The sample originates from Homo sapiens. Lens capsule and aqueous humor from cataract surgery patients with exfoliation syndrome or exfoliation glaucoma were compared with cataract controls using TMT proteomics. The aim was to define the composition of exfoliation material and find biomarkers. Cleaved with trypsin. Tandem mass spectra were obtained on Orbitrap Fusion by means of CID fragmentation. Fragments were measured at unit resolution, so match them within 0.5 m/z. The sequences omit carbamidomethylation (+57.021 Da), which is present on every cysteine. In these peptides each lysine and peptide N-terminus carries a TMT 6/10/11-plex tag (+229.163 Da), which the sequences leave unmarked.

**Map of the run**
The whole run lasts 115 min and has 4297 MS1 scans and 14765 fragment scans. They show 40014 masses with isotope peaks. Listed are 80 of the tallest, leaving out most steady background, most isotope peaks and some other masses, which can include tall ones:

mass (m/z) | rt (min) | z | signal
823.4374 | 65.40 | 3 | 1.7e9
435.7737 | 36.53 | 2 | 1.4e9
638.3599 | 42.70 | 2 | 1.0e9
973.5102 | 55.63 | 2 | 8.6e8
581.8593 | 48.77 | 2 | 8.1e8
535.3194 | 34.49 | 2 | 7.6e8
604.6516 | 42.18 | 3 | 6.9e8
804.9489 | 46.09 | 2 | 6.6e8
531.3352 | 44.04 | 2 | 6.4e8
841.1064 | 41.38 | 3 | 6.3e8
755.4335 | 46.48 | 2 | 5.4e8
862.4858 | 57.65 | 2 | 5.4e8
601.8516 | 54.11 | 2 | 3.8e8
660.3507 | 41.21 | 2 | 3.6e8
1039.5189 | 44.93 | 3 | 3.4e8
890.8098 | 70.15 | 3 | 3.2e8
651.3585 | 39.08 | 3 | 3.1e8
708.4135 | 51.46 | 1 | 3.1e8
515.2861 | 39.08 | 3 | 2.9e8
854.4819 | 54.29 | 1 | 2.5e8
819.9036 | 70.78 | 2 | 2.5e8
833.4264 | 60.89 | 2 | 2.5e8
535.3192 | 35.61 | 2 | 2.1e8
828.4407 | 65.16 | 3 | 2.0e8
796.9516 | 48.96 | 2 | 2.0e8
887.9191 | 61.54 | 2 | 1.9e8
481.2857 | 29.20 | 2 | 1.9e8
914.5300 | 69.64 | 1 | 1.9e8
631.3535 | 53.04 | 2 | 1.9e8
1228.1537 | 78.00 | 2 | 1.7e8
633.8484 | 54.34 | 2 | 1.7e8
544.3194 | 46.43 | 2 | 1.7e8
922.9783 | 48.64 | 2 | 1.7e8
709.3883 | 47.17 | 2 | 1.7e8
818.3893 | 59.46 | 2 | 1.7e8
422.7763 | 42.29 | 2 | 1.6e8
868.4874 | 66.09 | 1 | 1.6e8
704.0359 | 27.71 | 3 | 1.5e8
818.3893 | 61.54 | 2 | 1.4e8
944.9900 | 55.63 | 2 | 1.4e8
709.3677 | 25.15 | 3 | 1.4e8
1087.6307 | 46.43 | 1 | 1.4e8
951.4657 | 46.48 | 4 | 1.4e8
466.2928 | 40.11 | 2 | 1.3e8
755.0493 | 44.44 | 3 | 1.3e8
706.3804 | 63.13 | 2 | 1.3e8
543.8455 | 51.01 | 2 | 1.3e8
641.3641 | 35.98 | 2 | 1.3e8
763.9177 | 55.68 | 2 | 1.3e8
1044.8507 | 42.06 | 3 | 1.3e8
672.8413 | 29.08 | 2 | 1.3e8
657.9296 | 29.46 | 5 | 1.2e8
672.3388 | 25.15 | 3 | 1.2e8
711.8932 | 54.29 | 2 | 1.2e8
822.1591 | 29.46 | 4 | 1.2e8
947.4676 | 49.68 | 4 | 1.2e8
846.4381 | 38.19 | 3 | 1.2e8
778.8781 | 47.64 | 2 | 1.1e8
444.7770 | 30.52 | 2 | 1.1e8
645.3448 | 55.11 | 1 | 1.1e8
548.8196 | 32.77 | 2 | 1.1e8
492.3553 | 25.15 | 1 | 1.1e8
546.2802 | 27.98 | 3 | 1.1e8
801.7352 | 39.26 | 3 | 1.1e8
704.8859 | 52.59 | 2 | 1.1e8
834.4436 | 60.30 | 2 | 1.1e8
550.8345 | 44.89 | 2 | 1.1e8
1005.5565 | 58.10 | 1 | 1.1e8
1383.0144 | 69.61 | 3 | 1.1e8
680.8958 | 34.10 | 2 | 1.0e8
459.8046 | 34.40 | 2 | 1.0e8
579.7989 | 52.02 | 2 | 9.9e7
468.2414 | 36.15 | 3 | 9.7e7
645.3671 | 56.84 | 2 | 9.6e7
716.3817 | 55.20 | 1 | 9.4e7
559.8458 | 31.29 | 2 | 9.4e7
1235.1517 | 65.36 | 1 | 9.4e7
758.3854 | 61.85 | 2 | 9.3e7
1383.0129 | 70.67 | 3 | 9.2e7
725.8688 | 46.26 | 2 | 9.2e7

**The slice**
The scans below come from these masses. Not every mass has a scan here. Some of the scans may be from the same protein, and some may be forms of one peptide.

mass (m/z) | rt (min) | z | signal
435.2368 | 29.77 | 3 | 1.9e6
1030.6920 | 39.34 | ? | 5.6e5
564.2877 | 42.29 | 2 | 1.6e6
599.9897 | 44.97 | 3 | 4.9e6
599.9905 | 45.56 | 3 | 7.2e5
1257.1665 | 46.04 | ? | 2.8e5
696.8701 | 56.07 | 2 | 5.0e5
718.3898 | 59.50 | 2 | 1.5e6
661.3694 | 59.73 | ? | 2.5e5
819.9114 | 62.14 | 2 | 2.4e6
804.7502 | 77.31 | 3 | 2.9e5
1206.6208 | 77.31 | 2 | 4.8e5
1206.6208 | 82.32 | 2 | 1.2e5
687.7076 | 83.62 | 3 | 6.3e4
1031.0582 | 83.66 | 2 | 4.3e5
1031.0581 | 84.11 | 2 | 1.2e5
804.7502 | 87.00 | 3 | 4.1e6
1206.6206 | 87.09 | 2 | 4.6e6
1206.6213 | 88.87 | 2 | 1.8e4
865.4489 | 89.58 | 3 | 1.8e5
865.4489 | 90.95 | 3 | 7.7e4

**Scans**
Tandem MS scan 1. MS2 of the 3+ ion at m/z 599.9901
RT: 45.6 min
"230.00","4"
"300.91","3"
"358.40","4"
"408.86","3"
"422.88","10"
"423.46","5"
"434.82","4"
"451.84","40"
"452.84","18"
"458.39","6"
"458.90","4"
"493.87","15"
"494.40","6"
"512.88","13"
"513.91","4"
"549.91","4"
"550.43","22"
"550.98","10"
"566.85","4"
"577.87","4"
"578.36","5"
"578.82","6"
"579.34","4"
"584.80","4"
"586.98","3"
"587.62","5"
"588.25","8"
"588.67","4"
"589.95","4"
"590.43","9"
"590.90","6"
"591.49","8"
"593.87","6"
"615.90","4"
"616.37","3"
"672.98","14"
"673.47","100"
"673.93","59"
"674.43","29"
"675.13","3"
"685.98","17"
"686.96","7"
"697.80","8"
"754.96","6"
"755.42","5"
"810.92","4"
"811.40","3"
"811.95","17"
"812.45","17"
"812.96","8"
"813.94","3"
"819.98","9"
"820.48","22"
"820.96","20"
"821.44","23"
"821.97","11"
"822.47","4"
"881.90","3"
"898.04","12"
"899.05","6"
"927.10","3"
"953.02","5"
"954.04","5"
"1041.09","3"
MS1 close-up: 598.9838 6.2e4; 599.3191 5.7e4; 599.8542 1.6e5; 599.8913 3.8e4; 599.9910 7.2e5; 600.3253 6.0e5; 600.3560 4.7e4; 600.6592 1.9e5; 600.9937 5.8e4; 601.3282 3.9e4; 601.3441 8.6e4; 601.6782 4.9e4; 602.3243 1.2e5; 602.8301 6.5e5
Ions assigned: 673.47 -> b_8 2+, 451.84 -> y_3, 812.45 -> b_10 2+, 550.98 -> b_6 2+, 494.40 -> b_5 2+, 587.62 -> b_1, 755.42 -> b_9 2+, 616.37 -> b_7 2+, 811.40 -> y_6
ID: KQ[Deamidated]EAAIMDYNR [65%]; or KQEAAIMDYN[Deamidated]R [10%]

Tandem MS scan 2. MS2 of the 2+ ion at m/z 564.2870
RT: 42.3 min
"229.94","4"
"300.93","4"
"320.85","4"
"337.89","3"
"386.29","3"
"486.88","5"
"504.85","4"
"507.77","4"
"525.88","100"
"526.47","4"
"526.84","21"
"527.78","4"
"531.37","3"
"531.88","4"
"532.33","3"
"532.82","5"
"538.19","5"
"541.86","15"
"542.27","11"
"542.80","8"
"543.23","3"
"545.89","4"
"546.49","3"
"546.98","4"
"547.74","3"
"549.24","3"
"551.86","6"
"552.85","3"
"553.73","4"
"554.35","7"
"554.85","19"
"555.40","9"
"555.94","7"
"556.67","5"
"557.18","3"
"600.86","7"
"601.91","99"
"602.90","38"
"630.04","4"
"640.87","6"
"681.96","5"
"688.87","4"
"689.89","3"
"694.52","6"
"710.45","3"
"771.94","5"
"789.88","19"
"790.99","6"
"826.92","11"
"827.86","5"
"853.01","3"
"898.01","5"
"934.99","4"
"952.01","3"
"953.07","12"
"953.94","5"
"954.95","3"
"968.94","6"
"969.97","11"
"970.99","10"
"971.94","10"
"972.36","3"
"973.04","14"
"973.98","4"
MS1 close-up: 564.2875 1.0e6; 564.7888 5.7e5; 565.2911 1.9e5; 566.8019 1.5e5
Ions assigned: 525.88 -> y_4, 601.91 -> b_3, 602.90 -> b_3 13C, 554.85 -> precursor-H2O 2+, 953.07 -> b_6, 826.92 -> y_6, 640.87 -> y_5, 953.94 -> b_6 13C, 827.86 -> y_6 13C, 771.94 -> b_5-H2O, 486.88 -> b_2, 688.87 -> b_4, 300.93 -> b_1, 337.89 -> y_2
ID: AWDSTYR [90%]

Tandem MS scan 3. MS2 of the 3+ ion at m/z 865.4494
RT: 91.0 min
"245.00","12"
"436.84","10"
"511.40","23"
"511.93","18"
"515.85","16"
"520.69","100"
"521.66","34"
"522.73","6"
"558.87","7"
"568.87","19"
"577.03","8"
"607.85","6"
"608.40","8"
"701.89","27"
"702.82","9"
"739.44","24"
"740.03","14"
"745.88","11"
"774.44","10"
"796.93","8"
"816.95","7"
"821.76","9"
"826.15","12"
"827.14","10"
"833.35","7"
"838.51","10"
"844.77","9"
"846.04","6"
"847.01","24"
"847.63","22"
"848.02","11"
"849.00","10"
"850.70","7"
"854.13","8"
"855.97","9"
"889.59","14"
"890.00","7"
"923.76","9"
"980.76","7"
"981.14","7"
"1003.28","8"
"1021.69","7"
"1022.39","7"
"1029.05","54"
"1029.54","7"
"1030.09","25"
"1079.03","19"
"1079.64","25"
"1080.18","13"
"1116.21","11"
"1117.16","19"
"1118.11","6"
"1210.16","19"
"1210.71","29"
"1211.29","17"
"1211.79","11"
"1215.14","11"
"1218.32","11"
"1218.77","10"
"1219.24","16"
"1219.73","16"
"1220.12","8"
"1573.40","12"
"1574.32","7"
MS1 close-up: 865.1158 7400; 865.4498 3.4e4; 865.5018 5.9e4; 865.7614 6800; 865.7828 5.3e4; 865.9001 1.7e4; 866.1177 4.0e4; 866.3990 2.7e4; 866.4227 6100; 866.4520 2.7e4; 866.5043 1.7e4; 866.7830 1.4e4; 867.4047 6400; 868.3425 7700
Ions assigned: 1210.71 -> b_17 2+, 1079.64 -> b_15 2+, 739.44 -> y_10 2+, 568.87 -> y_7 2+, 511.93 -> y_6 2+, 889.59 -> y_13 2+, 854.13 -> y_12 2+, 796.93 -> y_11 2+
ID: DTLQ[Deamidated]EANDILN[Deamidated]NLKDFDR [30%]; or DTLQEAN[Deamidated]DILN[Deamidated]NLKDFDR [25%]; or DTLQ[Deamidated]EANDILNN[Deamidated]LKDFDR [20%]; or DTLQEAN[Deamidated]DILNN[Deamidated]LKDFDR [20%]

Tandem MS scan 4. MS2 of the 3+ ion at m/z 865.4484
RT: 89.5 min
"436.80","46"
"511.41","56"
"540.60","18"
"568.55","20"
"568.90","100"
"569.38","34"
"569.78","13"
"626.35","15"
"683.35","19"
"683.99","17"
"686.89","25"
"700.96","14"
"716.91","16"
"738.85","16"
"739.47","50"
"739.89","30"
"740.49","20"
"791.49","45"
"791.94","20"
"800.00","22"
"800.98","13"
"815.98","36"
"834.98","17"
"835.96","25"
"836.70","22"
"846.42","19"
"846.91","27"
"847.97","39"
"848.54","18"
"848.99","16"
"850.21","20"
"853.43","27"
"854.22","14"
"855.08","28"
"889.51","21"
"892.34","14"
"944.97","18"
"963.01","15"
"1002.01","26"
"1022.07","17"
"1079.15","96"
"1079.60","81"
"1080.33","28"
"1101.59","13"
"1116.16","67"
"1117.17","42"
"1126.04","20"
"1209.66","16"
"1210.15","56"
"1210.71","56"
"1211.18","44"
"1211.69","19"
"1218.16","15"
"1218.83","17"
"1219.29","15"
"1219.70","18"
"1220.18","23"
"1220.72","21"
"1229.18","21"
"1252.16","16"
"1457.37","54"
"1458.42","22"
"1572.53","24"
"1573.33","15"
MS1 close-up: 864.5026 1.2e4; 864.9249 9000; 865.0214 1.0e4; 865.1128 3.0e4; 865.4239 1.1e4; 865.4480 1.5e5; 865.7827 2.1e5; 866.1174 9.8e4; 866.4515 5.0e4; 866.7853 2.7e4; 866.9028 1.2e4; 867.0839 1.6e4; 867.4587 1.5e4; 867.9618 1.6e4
Ions assigned: 568.90 -> y_7 2+, 1079.15 -> b_15 2+, 1116.16 -> b_8, 511.41 -> y_6 2+, 1210.15 -> b_17 2+, 1457.37 -> b_11, 739.47 -> y_10 2+, 436.80 -> y_3, 1117.17 -> b_8 13C, 815.98 -> b_5, 686.89 -> b_4, 1572.53 -> b_12, 1458.42 -> b_11 13C, 1229.18 -> b_9, 889.51 -> y_13 2+, 683.35 -> y_9 2+, 1252.16 -> y_8, 716.91 -> y_16 3+, 1573.33 -> b_12 13C
ID: DTLQEANDILN[Deamidated]N[Deamidated]LKDFDR [50%]; or DTLQEAN[Deamidated]DILN[Deamidated]NLKDFDR [25%]; or DTLQEAN[Deamidated]DILNN[Deamidated]LKDFDR [15%]

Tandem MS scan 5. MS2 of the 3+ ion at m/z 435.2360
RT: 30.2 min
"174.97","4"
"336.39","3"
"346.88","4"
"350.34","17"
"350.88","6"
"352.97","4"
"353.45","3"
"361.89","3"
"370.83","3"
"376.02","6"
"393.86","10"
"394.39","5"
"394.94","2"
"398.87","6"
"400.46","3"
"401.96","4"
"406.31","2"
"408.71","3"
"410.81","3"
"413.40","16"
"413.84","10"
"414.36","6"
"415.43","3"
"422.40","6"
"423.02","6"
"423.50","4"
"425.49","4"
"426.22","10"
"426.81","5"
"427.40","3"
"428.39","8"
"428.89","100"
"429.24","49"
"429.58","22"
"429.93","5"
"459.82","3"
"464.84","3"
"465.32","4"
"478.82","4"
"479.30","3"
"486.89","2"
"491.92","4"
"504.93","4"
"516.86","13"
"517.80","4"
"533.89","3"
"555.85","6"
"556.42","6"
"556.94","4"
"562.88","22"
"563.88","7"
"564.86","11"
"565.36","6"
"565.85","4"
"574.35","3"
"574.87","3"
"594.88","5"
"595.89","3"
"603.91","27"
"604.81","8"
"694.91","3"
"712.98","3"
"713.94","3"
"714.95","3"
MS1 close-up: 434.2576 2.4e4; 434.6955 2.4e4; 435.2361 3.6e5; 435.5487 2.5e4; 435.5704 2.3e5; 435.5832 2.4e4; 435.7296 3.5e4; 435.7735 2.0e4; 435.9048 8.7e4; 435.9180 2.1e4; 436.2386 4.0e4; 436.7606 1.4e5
Ions assigned: 428.89 -> precursor-H2O 3+, 603.91 -> y_6, 562.88 -> b_3, 350.34 -> b_4 2+, 413.40 -> b_6-H2O 2+, 516.86 -> y_5, 564.86 -> b_9 2+, 393.86 -> b_5 2+, 604.81 -> y_6 13C, 563.88 -> b_3 13C, 346.88 -> y_3, 517.80 -> y_5 13C, 491.92 -> b_2
ID: YVAHSGIGDR [95%]

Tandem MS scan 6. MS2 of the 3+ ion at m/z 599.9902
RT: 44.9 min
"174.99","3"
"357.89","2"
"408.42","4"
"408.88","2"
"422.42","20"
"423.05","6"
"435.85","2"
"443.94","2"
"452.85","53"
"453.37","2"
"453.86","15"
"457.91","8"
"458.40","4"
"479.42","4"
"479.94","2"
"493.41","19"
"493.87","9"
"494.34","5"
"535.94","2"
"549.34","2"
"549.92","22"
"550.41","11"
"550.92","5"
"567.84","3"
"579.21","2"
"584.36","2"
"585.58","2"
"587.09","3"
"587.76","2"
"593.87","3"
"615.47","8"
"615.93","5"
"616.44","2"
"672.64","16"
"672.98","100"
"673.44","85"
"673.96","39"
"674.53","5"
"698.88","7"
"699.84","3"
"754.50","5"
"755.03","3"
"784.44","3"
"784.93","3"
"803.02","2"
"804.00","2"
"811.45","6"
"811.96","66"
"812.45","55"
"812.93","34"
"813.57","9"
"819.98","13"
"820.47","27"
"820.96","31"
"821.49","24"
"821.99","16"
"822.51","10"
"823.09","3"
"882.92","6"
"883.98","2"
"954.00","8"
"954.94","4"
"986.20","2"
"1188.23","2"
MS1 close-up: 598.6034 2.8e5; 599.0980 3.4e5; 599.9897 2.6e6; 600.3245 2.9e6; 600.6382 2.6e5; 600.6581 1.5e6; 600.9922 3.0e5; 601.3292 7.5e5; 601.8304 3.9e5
Ions assigned: 672.98 -> b_8 2+, 811.96 -> y_6, 812.45 -> b_10 2+, 452.85 -> y_3, 422.42 -> b_3 2+, 493.41 -> b_5 2+, 550.41 -> b_6 2+, 615.47 -> b_7 2+, 954.00 -> y_8, 698.88 -> y_5, 754.50 -> b_9 2+, 954.94 -> y_8 13C, 567.84 -> y_4, 699.84 -> y_5 13C, 174.99 -> y_1, 587.09 -> b_1, 435.85 -> y_3-NH3, 357.89 -> b_2 2+, 986.20 -> b_5
ID: KQEAAIMDYN[Deamidated]R [95%]

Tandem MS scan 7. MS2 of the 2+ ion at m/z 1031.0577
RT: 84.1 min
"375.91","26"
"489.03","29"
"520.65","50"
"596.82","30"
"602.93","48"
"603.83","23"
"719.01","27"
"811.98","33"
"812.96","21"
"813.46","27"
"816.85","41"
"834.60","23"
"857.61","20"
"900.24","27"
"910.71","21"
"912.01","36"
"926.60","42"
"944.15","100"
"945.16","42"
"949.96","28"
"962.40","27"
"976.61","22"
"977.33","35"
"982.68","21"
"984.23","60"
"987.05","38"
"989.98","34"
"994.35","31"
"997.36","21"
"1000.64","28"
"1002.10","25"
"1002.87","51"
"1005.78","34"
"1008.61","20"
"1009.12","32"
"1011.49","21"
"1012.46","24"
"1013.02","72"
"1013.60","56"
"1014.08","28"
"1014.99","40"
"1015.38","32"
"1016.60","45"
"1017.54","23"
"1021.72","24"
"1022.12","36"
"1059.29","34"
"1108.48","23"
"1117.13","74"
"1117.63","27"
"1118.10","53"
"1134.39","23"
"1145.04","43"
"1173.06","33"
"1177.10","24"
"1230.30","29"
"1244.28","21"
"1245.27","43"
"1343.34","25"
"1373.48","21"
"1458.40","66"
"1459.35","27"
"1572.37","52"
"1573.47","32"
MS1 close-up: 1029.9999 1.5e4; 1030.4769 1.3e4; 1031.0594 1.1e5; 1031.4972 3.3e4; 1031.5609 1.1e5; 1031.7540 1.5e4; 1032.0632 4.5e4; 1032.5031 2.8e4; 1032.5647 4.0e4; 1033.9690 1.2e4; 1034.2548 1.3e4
Ions assigned: 944.15 -> y_6, 1117.13 -> b_8, 1458.40 -> b_11, 1572.37 -> b_12, 602.93 -> y_3, 1245.27 -> y_9, 945.16 -> y_6 13C, 1022.12 -> precursor-H2O 2+, 1059.29 -> y_7, 1573.47 -> b_12 13C, 1230.30 -> b_9, 489.03 -> y_2, 1459.35 -> b_11 13C, 375.91 -> y_1, 1343.34 -> b_10, 1002.10 -> b_7, 603.83 -> y_3 13C
ID: DTLQEAN[Deamidated]DILN[Deamidated]NLK [70%]; or DTLQEAN[Deamidated]DILNN[Deamidated]LK [20%]

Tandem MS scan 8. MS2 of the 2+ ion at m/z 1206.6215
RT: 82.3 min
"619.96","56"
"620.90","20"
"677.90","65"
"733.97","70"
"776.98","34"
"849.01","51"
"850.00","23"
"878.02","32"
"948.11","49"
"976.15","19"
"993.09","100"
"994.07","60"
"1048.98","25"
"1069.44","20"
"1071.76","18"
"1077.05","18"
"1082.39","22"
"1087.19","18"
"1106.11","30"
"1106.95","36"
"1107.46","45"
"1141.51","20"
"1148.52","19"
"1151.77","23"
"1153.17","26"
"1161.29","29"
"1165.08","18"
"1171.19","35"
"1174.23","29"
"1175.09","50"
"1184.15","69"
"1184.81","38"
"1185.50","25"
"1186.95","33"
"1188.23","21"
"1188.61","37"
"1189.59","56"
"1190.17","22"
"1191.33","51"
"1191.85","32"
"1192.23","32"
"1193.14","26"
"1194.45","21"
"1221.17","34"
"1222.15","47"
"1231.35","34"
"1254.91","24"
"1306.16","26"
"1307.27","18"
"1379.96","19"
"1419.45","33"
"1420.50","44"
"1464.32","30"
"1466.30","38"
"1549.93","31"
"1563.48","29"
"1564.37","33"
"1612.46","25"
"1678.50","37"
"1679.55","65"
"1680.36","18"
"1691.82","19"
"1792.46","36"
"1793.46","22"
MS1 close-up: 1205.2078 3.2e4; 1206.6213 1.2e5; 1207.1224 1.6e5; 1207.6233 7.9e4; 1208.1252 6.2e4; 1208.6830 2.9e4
Ions assigned: 993.09 -> b_7, 733.97 -> y_4, 677.90 -> b_4, 994.07 -> b_7 13C, 619.96 -> y_3, 849.01 -> y_5, 1191.33 -> y_8, 948.11 -> y_6, 1678.50 -> b_13, 1792.46 -> b_14, 1221.17 -> b_9, 776.98 -> b_5, 1419.45 -> y_10, 1564.37 -> b_12 13C, 878.02 -> b_6, 1464.32 -> b_11, 1106.11 -> b_8, 1174.23 -> y_8-NH3, 1563.48 -> b_12, 1306.16 -> y_9, 1793.46 -> b_14 13C, 620.90 -> y_3 13C, 1307.27 -> y_9 13C
ID: TFAEVTDLDNEVN[Deamidated]NMLK [55%]; or TFAEVTDLDNEVNN[Deamidated]MLK [45%]

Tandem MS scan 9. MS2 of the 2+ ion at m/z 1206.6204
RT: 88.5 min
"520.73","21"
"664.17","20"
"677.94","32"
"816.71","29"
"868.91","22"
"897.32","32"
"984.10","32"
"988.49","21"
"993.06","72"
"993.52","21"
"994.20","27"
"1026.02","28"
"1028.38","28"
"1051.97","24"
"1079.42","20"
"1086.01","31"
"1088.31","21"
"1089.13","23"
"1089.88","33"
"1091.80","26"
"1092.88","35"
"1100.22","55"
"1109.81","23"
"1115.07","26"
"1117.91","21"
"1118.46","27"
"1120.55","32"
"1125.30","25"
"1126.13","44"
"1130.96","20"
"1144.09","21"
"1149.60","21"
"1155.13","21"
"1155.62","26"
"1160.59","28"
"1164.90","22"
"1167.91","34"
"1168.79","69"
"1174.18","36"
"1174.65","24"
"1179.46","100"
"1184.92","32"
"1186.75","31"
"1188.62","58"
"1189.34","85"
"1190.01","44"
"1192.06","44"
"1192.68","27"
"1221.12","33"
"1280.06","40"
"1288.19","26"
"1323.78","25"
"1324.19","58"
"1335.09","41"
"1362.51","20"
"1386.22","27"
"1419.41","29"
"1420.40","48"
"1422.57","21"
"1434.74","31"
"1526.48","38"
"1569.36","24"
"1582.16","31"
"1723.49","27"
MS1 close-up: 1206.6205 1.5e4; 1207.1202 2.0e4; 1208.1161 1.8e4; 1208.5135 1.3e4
Ions assigned: nothing assigned
ID: not identified

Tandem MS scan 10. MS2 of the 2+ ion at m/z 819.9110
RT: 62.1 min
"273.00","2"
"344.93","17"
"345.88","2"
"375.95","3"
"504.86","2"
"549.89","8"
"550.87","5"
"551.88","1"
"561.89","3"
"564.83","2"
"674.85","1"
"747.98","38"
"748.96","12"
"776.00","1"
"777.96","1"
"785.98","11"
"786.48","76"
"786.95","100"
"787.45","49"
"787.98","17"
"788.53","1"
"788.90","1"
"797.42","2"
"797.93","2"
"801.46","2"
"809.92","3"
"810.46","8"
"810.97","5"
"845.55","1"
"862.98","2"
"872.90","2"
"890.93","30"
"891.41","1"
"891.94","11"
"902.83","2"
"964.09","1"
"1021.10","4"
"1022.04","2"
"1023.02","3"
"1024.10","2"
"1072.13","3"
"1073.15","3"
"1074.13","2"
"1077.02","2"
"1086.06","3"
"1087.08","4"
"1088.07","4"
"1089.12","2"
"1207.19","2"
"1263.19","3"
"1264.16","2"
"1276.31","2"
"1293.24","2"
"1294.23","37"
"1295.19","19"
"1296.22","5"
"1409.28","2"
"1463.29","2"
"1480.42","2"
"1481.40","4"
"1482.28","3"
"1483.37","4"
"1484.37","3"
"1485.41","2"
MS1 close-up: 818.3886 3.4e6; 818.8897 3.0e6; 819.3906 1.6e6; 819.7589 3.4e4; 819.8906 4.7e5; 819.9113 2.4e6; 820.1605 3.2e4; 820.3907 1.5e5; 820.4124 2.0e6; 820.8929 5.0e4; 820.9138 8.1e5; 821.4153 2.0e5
Ions assigned: 747.98 -> y_4, 1294.23 -> y_9, 890.93 -> b_6, 1295.19 -> y_9 13C, 344.93 -> b_1, 748.96 -> y_4 13C, 810.46 -> precursor-H2O 2+, 1021.10 -> y_7, 1263.19 -> b_9, 375.95 -> y_1, 561.89 -> y_3, 1022.04 -> y_7 13C, 1207.19 -> y_8, 1077.02 -> b_7, 1264.16 -> b_9 13C, 776.00 -> b_5
ID: N[Deamidated]SWGTDWGEK [99%]

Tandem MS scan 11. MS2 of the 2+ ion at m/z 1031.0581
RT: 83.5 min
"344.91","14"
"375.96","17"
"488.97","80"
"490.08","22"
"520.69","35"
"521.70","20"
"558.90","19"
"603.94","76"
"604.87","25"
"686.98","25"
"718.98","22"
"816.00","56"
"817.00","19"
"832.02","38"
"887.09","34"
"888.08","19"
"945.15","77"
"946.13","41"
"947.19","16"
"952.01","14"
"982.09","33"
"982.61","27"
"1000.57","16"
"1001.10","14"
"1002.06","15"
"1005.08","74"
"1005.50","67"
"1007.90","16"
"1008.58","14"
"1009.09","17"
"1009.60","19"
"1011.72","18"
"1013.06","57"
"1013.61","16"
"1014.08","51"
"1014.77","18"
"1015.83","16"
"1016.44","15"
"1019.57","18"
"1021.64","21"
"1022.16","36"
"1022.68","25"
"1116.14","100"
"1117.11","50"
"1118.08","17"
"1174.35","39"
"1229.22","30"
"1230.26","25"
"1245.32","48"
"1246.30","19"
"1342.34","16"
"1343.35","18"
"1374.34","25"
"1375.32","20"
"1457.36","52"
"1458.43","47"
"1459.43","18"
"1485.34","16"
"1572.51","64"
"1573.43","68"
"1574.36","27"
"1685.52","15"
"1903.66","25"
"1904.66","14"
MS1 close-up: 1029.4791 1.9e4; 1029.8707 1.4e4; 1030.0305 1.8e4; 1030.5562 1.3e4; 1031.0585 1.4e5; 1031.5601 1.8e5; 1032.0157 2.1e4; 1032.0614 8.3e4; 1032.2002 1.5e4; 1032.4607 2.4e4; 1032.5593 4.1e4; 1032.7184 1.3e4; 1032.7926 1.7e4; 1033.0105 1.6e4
Ions assigned: 1116.14 -> b_8, 488.97 -> y_2, 945.15 -> y_6, 603.94 -> y_3, 1573.43 -> b_12 13C, 1572.51 -> b_12, 816.00 -> b_5, 1457.36 -> b_11, 1117.11 -> b_8 13C, 1245.32 -> y_9, 1458.43 -> b_11 13C, 946.13 -> y_6 13C, 1174.35 -> y_8, 832.02 -> y_5, 1022.16 -> precursor-H2O 2+, 887.09 -> b_6, 1229.22 -> b_9, 604.87 -> y_3 13C, 1230.26 -> b_9 13C, 686.98 -> b_4, 1374.34 -> y_10, 718.98 -> y_4, 490.08 -> y_2 13C, 1375.32 -> y_10 13C, 888.08 -> b_6 13C, 1246.30 -> y_9 13C, 817.00 -> b_5 13C, 558.90 -> b_3, 375.96 -> y_1, 1342.34 -> b_10, 1485.34 -> y_11-NH3, 1685.52 -> b_13, 1001.10 -> b_7, 344.91 -> b_1
ID: DTLQEANDILN[Deamidated]N[Deamidated]LK [99%]

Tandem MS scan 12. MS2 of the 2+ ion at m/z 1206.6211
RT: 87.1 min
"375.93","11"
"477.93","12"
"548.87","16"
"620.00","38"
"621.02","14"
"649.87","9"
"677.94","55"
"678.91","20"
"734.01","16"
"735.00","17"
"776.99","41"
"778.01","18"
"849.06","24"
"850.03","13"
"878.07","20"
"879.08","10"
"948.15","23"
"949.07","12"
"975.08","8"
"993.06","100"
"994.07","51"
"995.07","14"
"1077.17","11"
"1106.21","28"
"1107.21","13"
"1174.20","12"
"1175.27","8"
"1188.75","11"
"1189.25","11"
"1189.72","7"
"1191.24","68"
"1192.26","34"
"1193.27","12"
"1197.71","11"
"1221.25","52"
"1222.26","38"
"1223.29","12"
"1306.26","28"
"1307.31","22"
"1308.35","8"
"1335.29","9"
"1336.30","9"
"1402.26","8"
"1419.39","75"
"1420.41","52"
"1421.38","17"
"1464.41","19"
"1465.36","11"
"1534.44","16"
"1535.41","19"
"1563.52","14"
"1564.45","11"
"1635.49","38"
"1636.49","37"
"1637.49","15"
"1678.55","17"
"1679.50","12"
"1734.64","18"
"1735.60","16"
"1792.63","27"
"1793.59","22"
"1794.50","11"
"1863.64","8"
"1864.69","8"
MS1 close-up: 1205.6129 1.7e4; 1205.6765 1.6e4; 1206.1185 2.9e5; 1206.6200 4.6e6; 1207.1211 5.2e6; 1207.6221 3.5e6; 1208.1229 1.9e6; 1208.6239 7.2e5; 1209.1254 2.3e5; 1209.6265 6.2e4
Ions assigned: 993.06 -> b_7, 1419.39 -> y_10, 1191.24 -> y_8, 677.94 -> b_4, 1420.41 -> y_10 13C, 1221.25 -> b_9, 994.07 -> b_7 13C, 776.99 -> b_5, 620.00 -> y_3, 1222.26 -> b_9 13C, 1635.49 -> y_12, 1636.49 -> y_12 13C, 1192.26 -> y_8 13C, 1106.21 -> b_8, 1306.26 -> y_9, 849.06 -> y_5, 948.15 -> y_6, 1307.31 -> y_9 13C, 878.07 -> b_6, 678.91 -> b_4 13C, 1464.41 -> b_11, 1535.41 -> a_12, 778.01 -> b_5 13C, 1734.64 -> y_13, 735.00 -> y_4, 548.87 -> b_3, 1735.60 -> y_13 13C, 1534.44 -> y_11, 1563.52 -> b_12, 621.02 -> y_3 13C, 1107.21 -> b_8 13C, 850.03 -> y_5 13C, 949.07 -> y_6 13C, 477.93 -> b_2, 1174.20 -> y_8-NH3, 1564.45 -> b_12 13C, 1465.36 -> b_11 13C, 375.93 -> y_1, 1077.17 -> y_7, 879.08 -> b_6 13C, 1335.29 -> b_10, 1336.30 -> b_10 13C, 1175.27 -> y_8-NH3 13C, 1864.69 -> y_14 13C, 1863.64 -> y_14, 1402.26 -> y_10-NH3, 975.08 -> b_7-H2O
ID: TFAEVTDLDNEVNN[Deamidated]MLK [60%]; or TFAEVTDLDNEVN[Deamidated]NMLK [40%]

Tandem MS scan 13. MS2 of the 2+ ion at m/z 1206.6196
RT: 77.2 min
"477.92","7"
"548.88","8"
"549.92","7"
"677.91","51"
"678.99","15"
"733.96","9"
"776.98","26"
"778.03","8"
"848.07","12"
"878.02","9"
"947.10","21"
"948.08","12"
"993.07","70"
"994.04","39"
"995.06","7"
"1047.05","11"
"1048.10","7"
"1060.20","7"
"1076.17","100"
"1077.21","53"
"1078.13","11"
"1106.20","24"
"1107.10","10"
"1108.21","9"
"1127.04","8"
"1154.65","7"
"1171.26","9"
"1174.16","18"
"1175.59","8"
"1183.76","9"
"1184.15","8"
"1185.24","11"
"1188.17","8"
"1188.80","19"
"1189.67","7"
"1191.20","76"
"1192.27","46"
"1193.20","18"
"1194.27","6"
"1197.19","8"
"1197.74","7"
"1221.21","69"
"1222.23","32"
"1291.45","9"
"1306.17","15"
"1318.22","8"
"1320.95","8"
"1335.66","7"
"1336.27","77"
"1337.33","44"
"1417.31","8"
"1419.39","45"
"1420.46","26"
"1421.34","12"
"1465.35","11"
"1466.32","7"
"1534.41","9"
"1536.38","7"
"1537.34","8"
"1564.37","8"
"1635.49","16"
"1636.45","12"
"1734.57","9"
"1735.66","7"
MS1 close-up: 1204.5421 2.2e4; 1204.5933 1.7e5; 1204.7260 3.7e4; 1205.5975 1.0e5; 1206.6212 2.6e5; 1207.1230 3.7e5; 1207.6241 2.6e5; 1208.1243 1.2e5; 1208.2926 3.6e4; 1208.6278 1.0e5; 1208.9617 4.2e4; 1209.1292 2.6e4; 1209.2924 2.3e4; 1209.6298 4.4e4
Ions assigned: 1076.17 -> y_7, 1336.27 -> b_10, 1191.20 -> y_8, 993.07 -> b_7, 1221.21 -> b_9, 1077.21 -> y_7 13C, 677.91 -> b_4, 1192.27 -> y_8 13C, 1419.39 -> y_10, 1337.33 -> b_10 13C, 994.04 -> b_7 13C, 1222.23 -> b_9 13C, 1420.46 -> y_10 13C, 776.98 -> b_5, 1106.20 -> b_8, 947.10 -> y_6, 1174.16 -> y_8-NH3, 1635.49 -> y_12, 1306.17 -> y_9, 678.99 -> b_4 13C, 1636.45 -> y_12 13C, 948.08 -> y_6 13C, 848.07 -> y_5, 1465.35 -> b_11, 1107.10 -> b_8 13C, 1534.41 -> y_11, 878.02 -> b_6, 733.96 -> y_4, 1734.57 -> y_13, 778.03 -> b_5 13C, 1564.37 -> b_12, 548.88 -> b_3, 1318.22 -> b_10-H2O, 1197.19 -> precursor-H2O 2+, 477.92 -> b_2, 1466.32 -> b_11 13C, 1735.66 -> y_13 13C, 1536.38 -> a_12
ID: TFAEVTDLDN[Deamidated]EVNNMLK [95%]

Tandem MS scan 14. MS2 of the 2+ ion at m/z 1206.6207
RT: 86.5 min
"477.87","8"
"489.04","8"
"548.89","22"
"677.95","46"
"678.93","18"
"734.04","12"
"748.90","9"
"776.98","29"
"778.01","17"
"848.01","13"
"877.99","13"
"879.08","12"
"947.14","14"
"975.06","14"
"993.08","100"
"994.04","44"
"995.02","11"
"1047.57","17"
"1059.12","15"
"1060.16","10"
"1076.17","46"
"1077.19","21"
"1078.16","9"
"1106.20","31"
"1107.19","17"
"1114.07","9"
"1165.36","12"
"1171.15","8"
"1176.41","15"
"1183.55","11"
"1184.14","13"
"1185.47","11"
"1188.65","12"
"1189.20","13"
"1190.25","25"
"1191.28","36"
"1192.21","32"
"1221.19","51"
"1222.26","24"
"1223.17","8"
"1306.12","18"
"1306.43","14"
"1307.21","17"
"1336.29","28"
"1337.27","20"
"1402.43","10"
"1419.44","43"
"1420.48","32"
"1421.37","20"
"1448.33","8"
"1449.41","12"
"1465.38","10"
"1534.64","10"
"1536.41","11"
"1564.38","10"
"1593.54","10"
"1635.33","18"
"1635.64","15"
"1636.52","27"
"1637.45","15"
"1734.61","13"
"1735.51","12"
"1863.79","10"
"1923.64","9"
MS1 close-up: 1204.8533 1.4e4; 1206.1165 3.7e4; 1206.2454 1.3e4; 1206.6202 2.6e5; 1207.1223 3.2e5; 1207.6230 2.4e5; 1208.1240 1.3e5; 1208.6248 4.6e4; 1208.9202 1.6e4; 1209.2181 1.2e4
Same precursor as scan 13, but 9 min later. Shared peaks include scan 13's y_4, y_5, y_6, y_7, y_8, y_10, y_12 and y_13.
Ions assigned: 993.08 -> b_7, 1221.19 -> b_9, 1076.17 -> y_7, 677.95 -> b_4, 994.04 -> b_7 13C, 1419.44 -> y_10, 1191.28 -> y_8, 1420.48 -> y_10 13C, 1192.21 -> y_8 13C, 1106.20 -> b_8, 776.98 -> b_5, 1336.29 -> b_10, 1222.26 -> b_9 13C, 548.89 -> b_3, 1077.19 -> y_7 13C, 1337.27 -> b_10 13C, 1635.33 -> y_12, 678.93 -> b_4 13C, 1107.19 -> b_8 13C, 778.01 -> b_5 13C, 1059.12 -> y_7-NH3, 947.14 -> y_6, 975.06 -> b_7-H2O, 848.01 -> y_5, 1734.61 -> y_13, 877.99 -> b_6, 1735.51 -> y_13 13C, 734.04 -> y_4, 1536.41 -> a_12, 1465.38 -> b_11, 1060.16 -> y_7-NH3 13C, 1564.38 -> b_12, 489.04 -> y_2, 477.87 -> b_2, 1448.33 -> b_11-NH3
ID: TFAEVTDLDN[Deamidated]EVNNMLK [98%]

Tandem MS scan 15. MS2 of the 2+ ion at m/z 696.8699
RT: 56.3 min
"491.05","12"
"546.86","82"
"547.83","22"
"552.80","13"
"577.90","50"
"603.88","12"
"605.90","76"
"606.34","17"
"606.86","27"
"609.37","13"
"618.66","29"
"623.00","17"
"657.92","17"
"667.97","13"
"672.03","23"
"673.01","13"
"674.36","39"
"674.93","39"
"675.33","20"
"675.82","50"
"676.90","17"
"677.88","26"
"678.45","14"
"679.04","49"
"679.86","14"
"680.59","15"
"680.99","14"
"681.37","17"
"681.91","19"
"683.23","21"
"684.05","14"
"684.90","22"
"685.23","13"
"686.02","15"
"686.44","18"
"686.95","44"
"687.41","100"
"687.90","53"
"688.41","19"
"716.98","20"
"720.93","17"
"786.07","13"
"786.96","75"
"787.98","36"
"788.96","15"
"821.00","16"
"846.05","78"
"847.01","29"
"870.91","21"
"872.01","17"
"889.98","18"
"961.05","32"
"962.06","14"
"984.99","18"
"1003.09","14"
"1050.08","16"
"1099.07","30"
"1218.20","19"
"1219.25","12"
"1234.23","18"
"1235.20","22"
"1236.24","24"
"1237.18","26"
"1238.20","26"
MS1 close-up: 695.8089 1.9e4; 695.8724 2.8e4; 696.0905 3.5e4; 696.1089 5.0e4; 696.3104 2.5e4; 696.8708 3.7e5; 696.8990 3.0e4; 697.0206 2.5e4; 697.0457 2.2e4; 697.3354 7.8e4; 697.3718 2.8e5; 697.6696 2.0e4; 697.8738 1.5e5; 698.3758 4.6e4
Ions assigned: nothing assigned
ID: no reliable match

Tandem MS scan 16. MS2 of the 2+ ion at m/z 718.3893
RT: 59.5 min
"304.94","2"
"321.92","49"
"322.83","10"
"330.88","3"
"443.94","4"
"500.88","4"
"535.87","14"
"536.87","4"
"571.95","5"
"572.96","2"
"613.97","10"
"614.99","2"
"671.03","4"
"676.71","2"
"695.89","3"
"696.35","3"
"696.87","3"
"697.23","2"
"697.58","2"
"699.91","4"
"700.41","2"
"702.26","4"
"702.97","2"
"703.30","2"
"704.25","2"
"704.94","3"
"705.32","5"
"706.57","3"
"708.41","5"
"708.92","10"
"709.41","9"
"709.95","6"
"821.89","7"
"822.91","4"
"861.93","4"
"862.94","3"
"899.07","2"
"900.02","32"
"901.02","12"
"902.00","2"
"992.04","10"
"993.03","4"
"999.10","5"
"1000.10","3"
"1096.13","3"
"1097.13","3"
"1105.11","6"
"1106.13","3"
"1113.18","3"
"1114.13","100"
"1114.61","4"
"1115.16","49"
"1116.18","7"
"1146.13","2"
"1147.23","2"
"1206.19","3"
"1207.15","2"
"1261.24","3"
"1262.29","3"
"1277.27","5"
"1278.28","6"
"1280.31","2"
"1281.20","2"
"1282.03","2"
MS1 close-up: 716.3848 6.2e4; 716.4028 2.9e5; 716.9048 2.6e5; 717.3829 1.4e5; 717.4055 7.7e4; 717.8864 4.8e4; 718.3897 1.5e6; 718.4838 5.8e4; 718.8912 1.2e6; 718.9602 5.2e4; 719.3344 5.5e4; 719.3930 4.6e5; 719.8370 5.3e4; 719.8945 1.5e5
Ions assigned: 1114.13 -> b_9, 321.92 -> y_2, 900.02 -> b_7, 535.87 -> y_4, 901.02 -> b_7 13C, 708.92 -> precursor-H2O 2+, 992.04 -> y_9, 613.97 -> b_4, 821.89 -> y_7, 1105.11 -> y_10, 999.10 -> b_8, 671.03 -> b_5, 443.94 -> b_2, 500.88 -> b_3, 822.91 -> y_7 13C, 993.03 -> y_9 13C, 536.87 -> y_4 13C, 330.88 -> b_1, 1106.13 -> y_10 13C, 1096.13 -> b_9-H2O, 1000.10 -> b_8 13C, 1261.24 -> b_10, 1262.29 -> b_10 13C, 614.99 -> b_4 13C
ID: TIGIGNDVDFR [99%]

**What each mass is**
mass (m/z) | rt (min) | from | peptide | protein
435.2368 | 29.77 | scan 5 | YVAHSGIGDR | ITIH5
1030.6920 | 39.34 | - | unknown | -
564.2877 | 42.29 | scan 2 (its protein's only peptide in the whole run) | AWDSTYR | CDH1 (rests on one peptide)
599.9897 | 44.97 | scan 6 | KQEAAIMDYN[Deamidated]R | LAMC1
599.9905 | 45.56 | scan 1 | KQ[Deamidated]EAAIMDYNR (uncertain) | LAMC1, if the peptide is right
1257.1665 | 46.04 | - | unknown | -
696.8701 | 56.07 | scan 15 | unknown | -
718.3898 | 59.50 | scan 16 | TIGIGNDVDFR | ITIH5
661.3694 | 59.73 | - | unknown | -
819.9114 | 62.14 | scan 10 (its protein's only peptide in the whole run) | N[Deamidated]SWGTDWGEK | CTSF (rests on one peptide)
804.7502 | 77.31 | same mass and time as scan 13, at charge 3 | TFAEVTDLDN[Deamidated]EVNNMLK | LAMC1
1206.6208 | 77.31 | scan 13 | TFAEVTDLDN[Deamidated]EVNNMLK | LAMC1
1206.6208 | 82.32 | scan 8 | TFAEVTDLDNEVN[Deamidated]NMLK (site uncertain) | LAMC1
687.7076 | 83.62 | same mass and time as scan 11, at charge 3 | DTLQEANDILN[Deamidated]N[Deamidated]LK | LAMC1
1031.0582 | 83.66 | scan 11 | DTLQEANDILN[Deamidated]N[Deamidated]LK | LAMC1
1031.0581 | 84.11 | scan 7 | DTLQEAN[Deamidated]DILN[Deamidated]NLK (site uncertain) | LAMC1
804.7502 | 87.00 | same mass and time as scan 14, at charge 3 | TFAEVTDLDN[Deamidated]EVNNMLK | LAMC1
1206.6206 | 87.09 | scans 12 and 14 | TFAEVTDLDN[Deamidated]EVNNMLK | LAMC1
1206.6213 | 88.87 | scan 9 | unknown | -
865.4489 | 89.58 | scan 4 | DTLQEANDILN[Deamidated]N[Deamidated]LKDFDR (site uncertain) | LAMC1
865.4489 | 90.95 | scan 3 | DTLQ[Deamidated]EANDILN[Deamidated]NLKDFDR (site uncertain) | LAMC1

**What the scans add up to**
- Scans 3, 4, 6, 7, 8, 11, 12, 13 and 14: 4 peptides of Laminin subunit gamma-1 (LAMC1, P11047). These scans cover residues 1358-1375, 1450-1466 and 1567-1577 of its 1609 residues. Scan 1 may belong here too.
- Scans 5 and 16: 2 peptides of Inter-alpha-trypsin inhibitor heavy chain H5 (ITIH5, Q86UX2). These scans cover residues 387-396 and 435-445 of its 942 residues.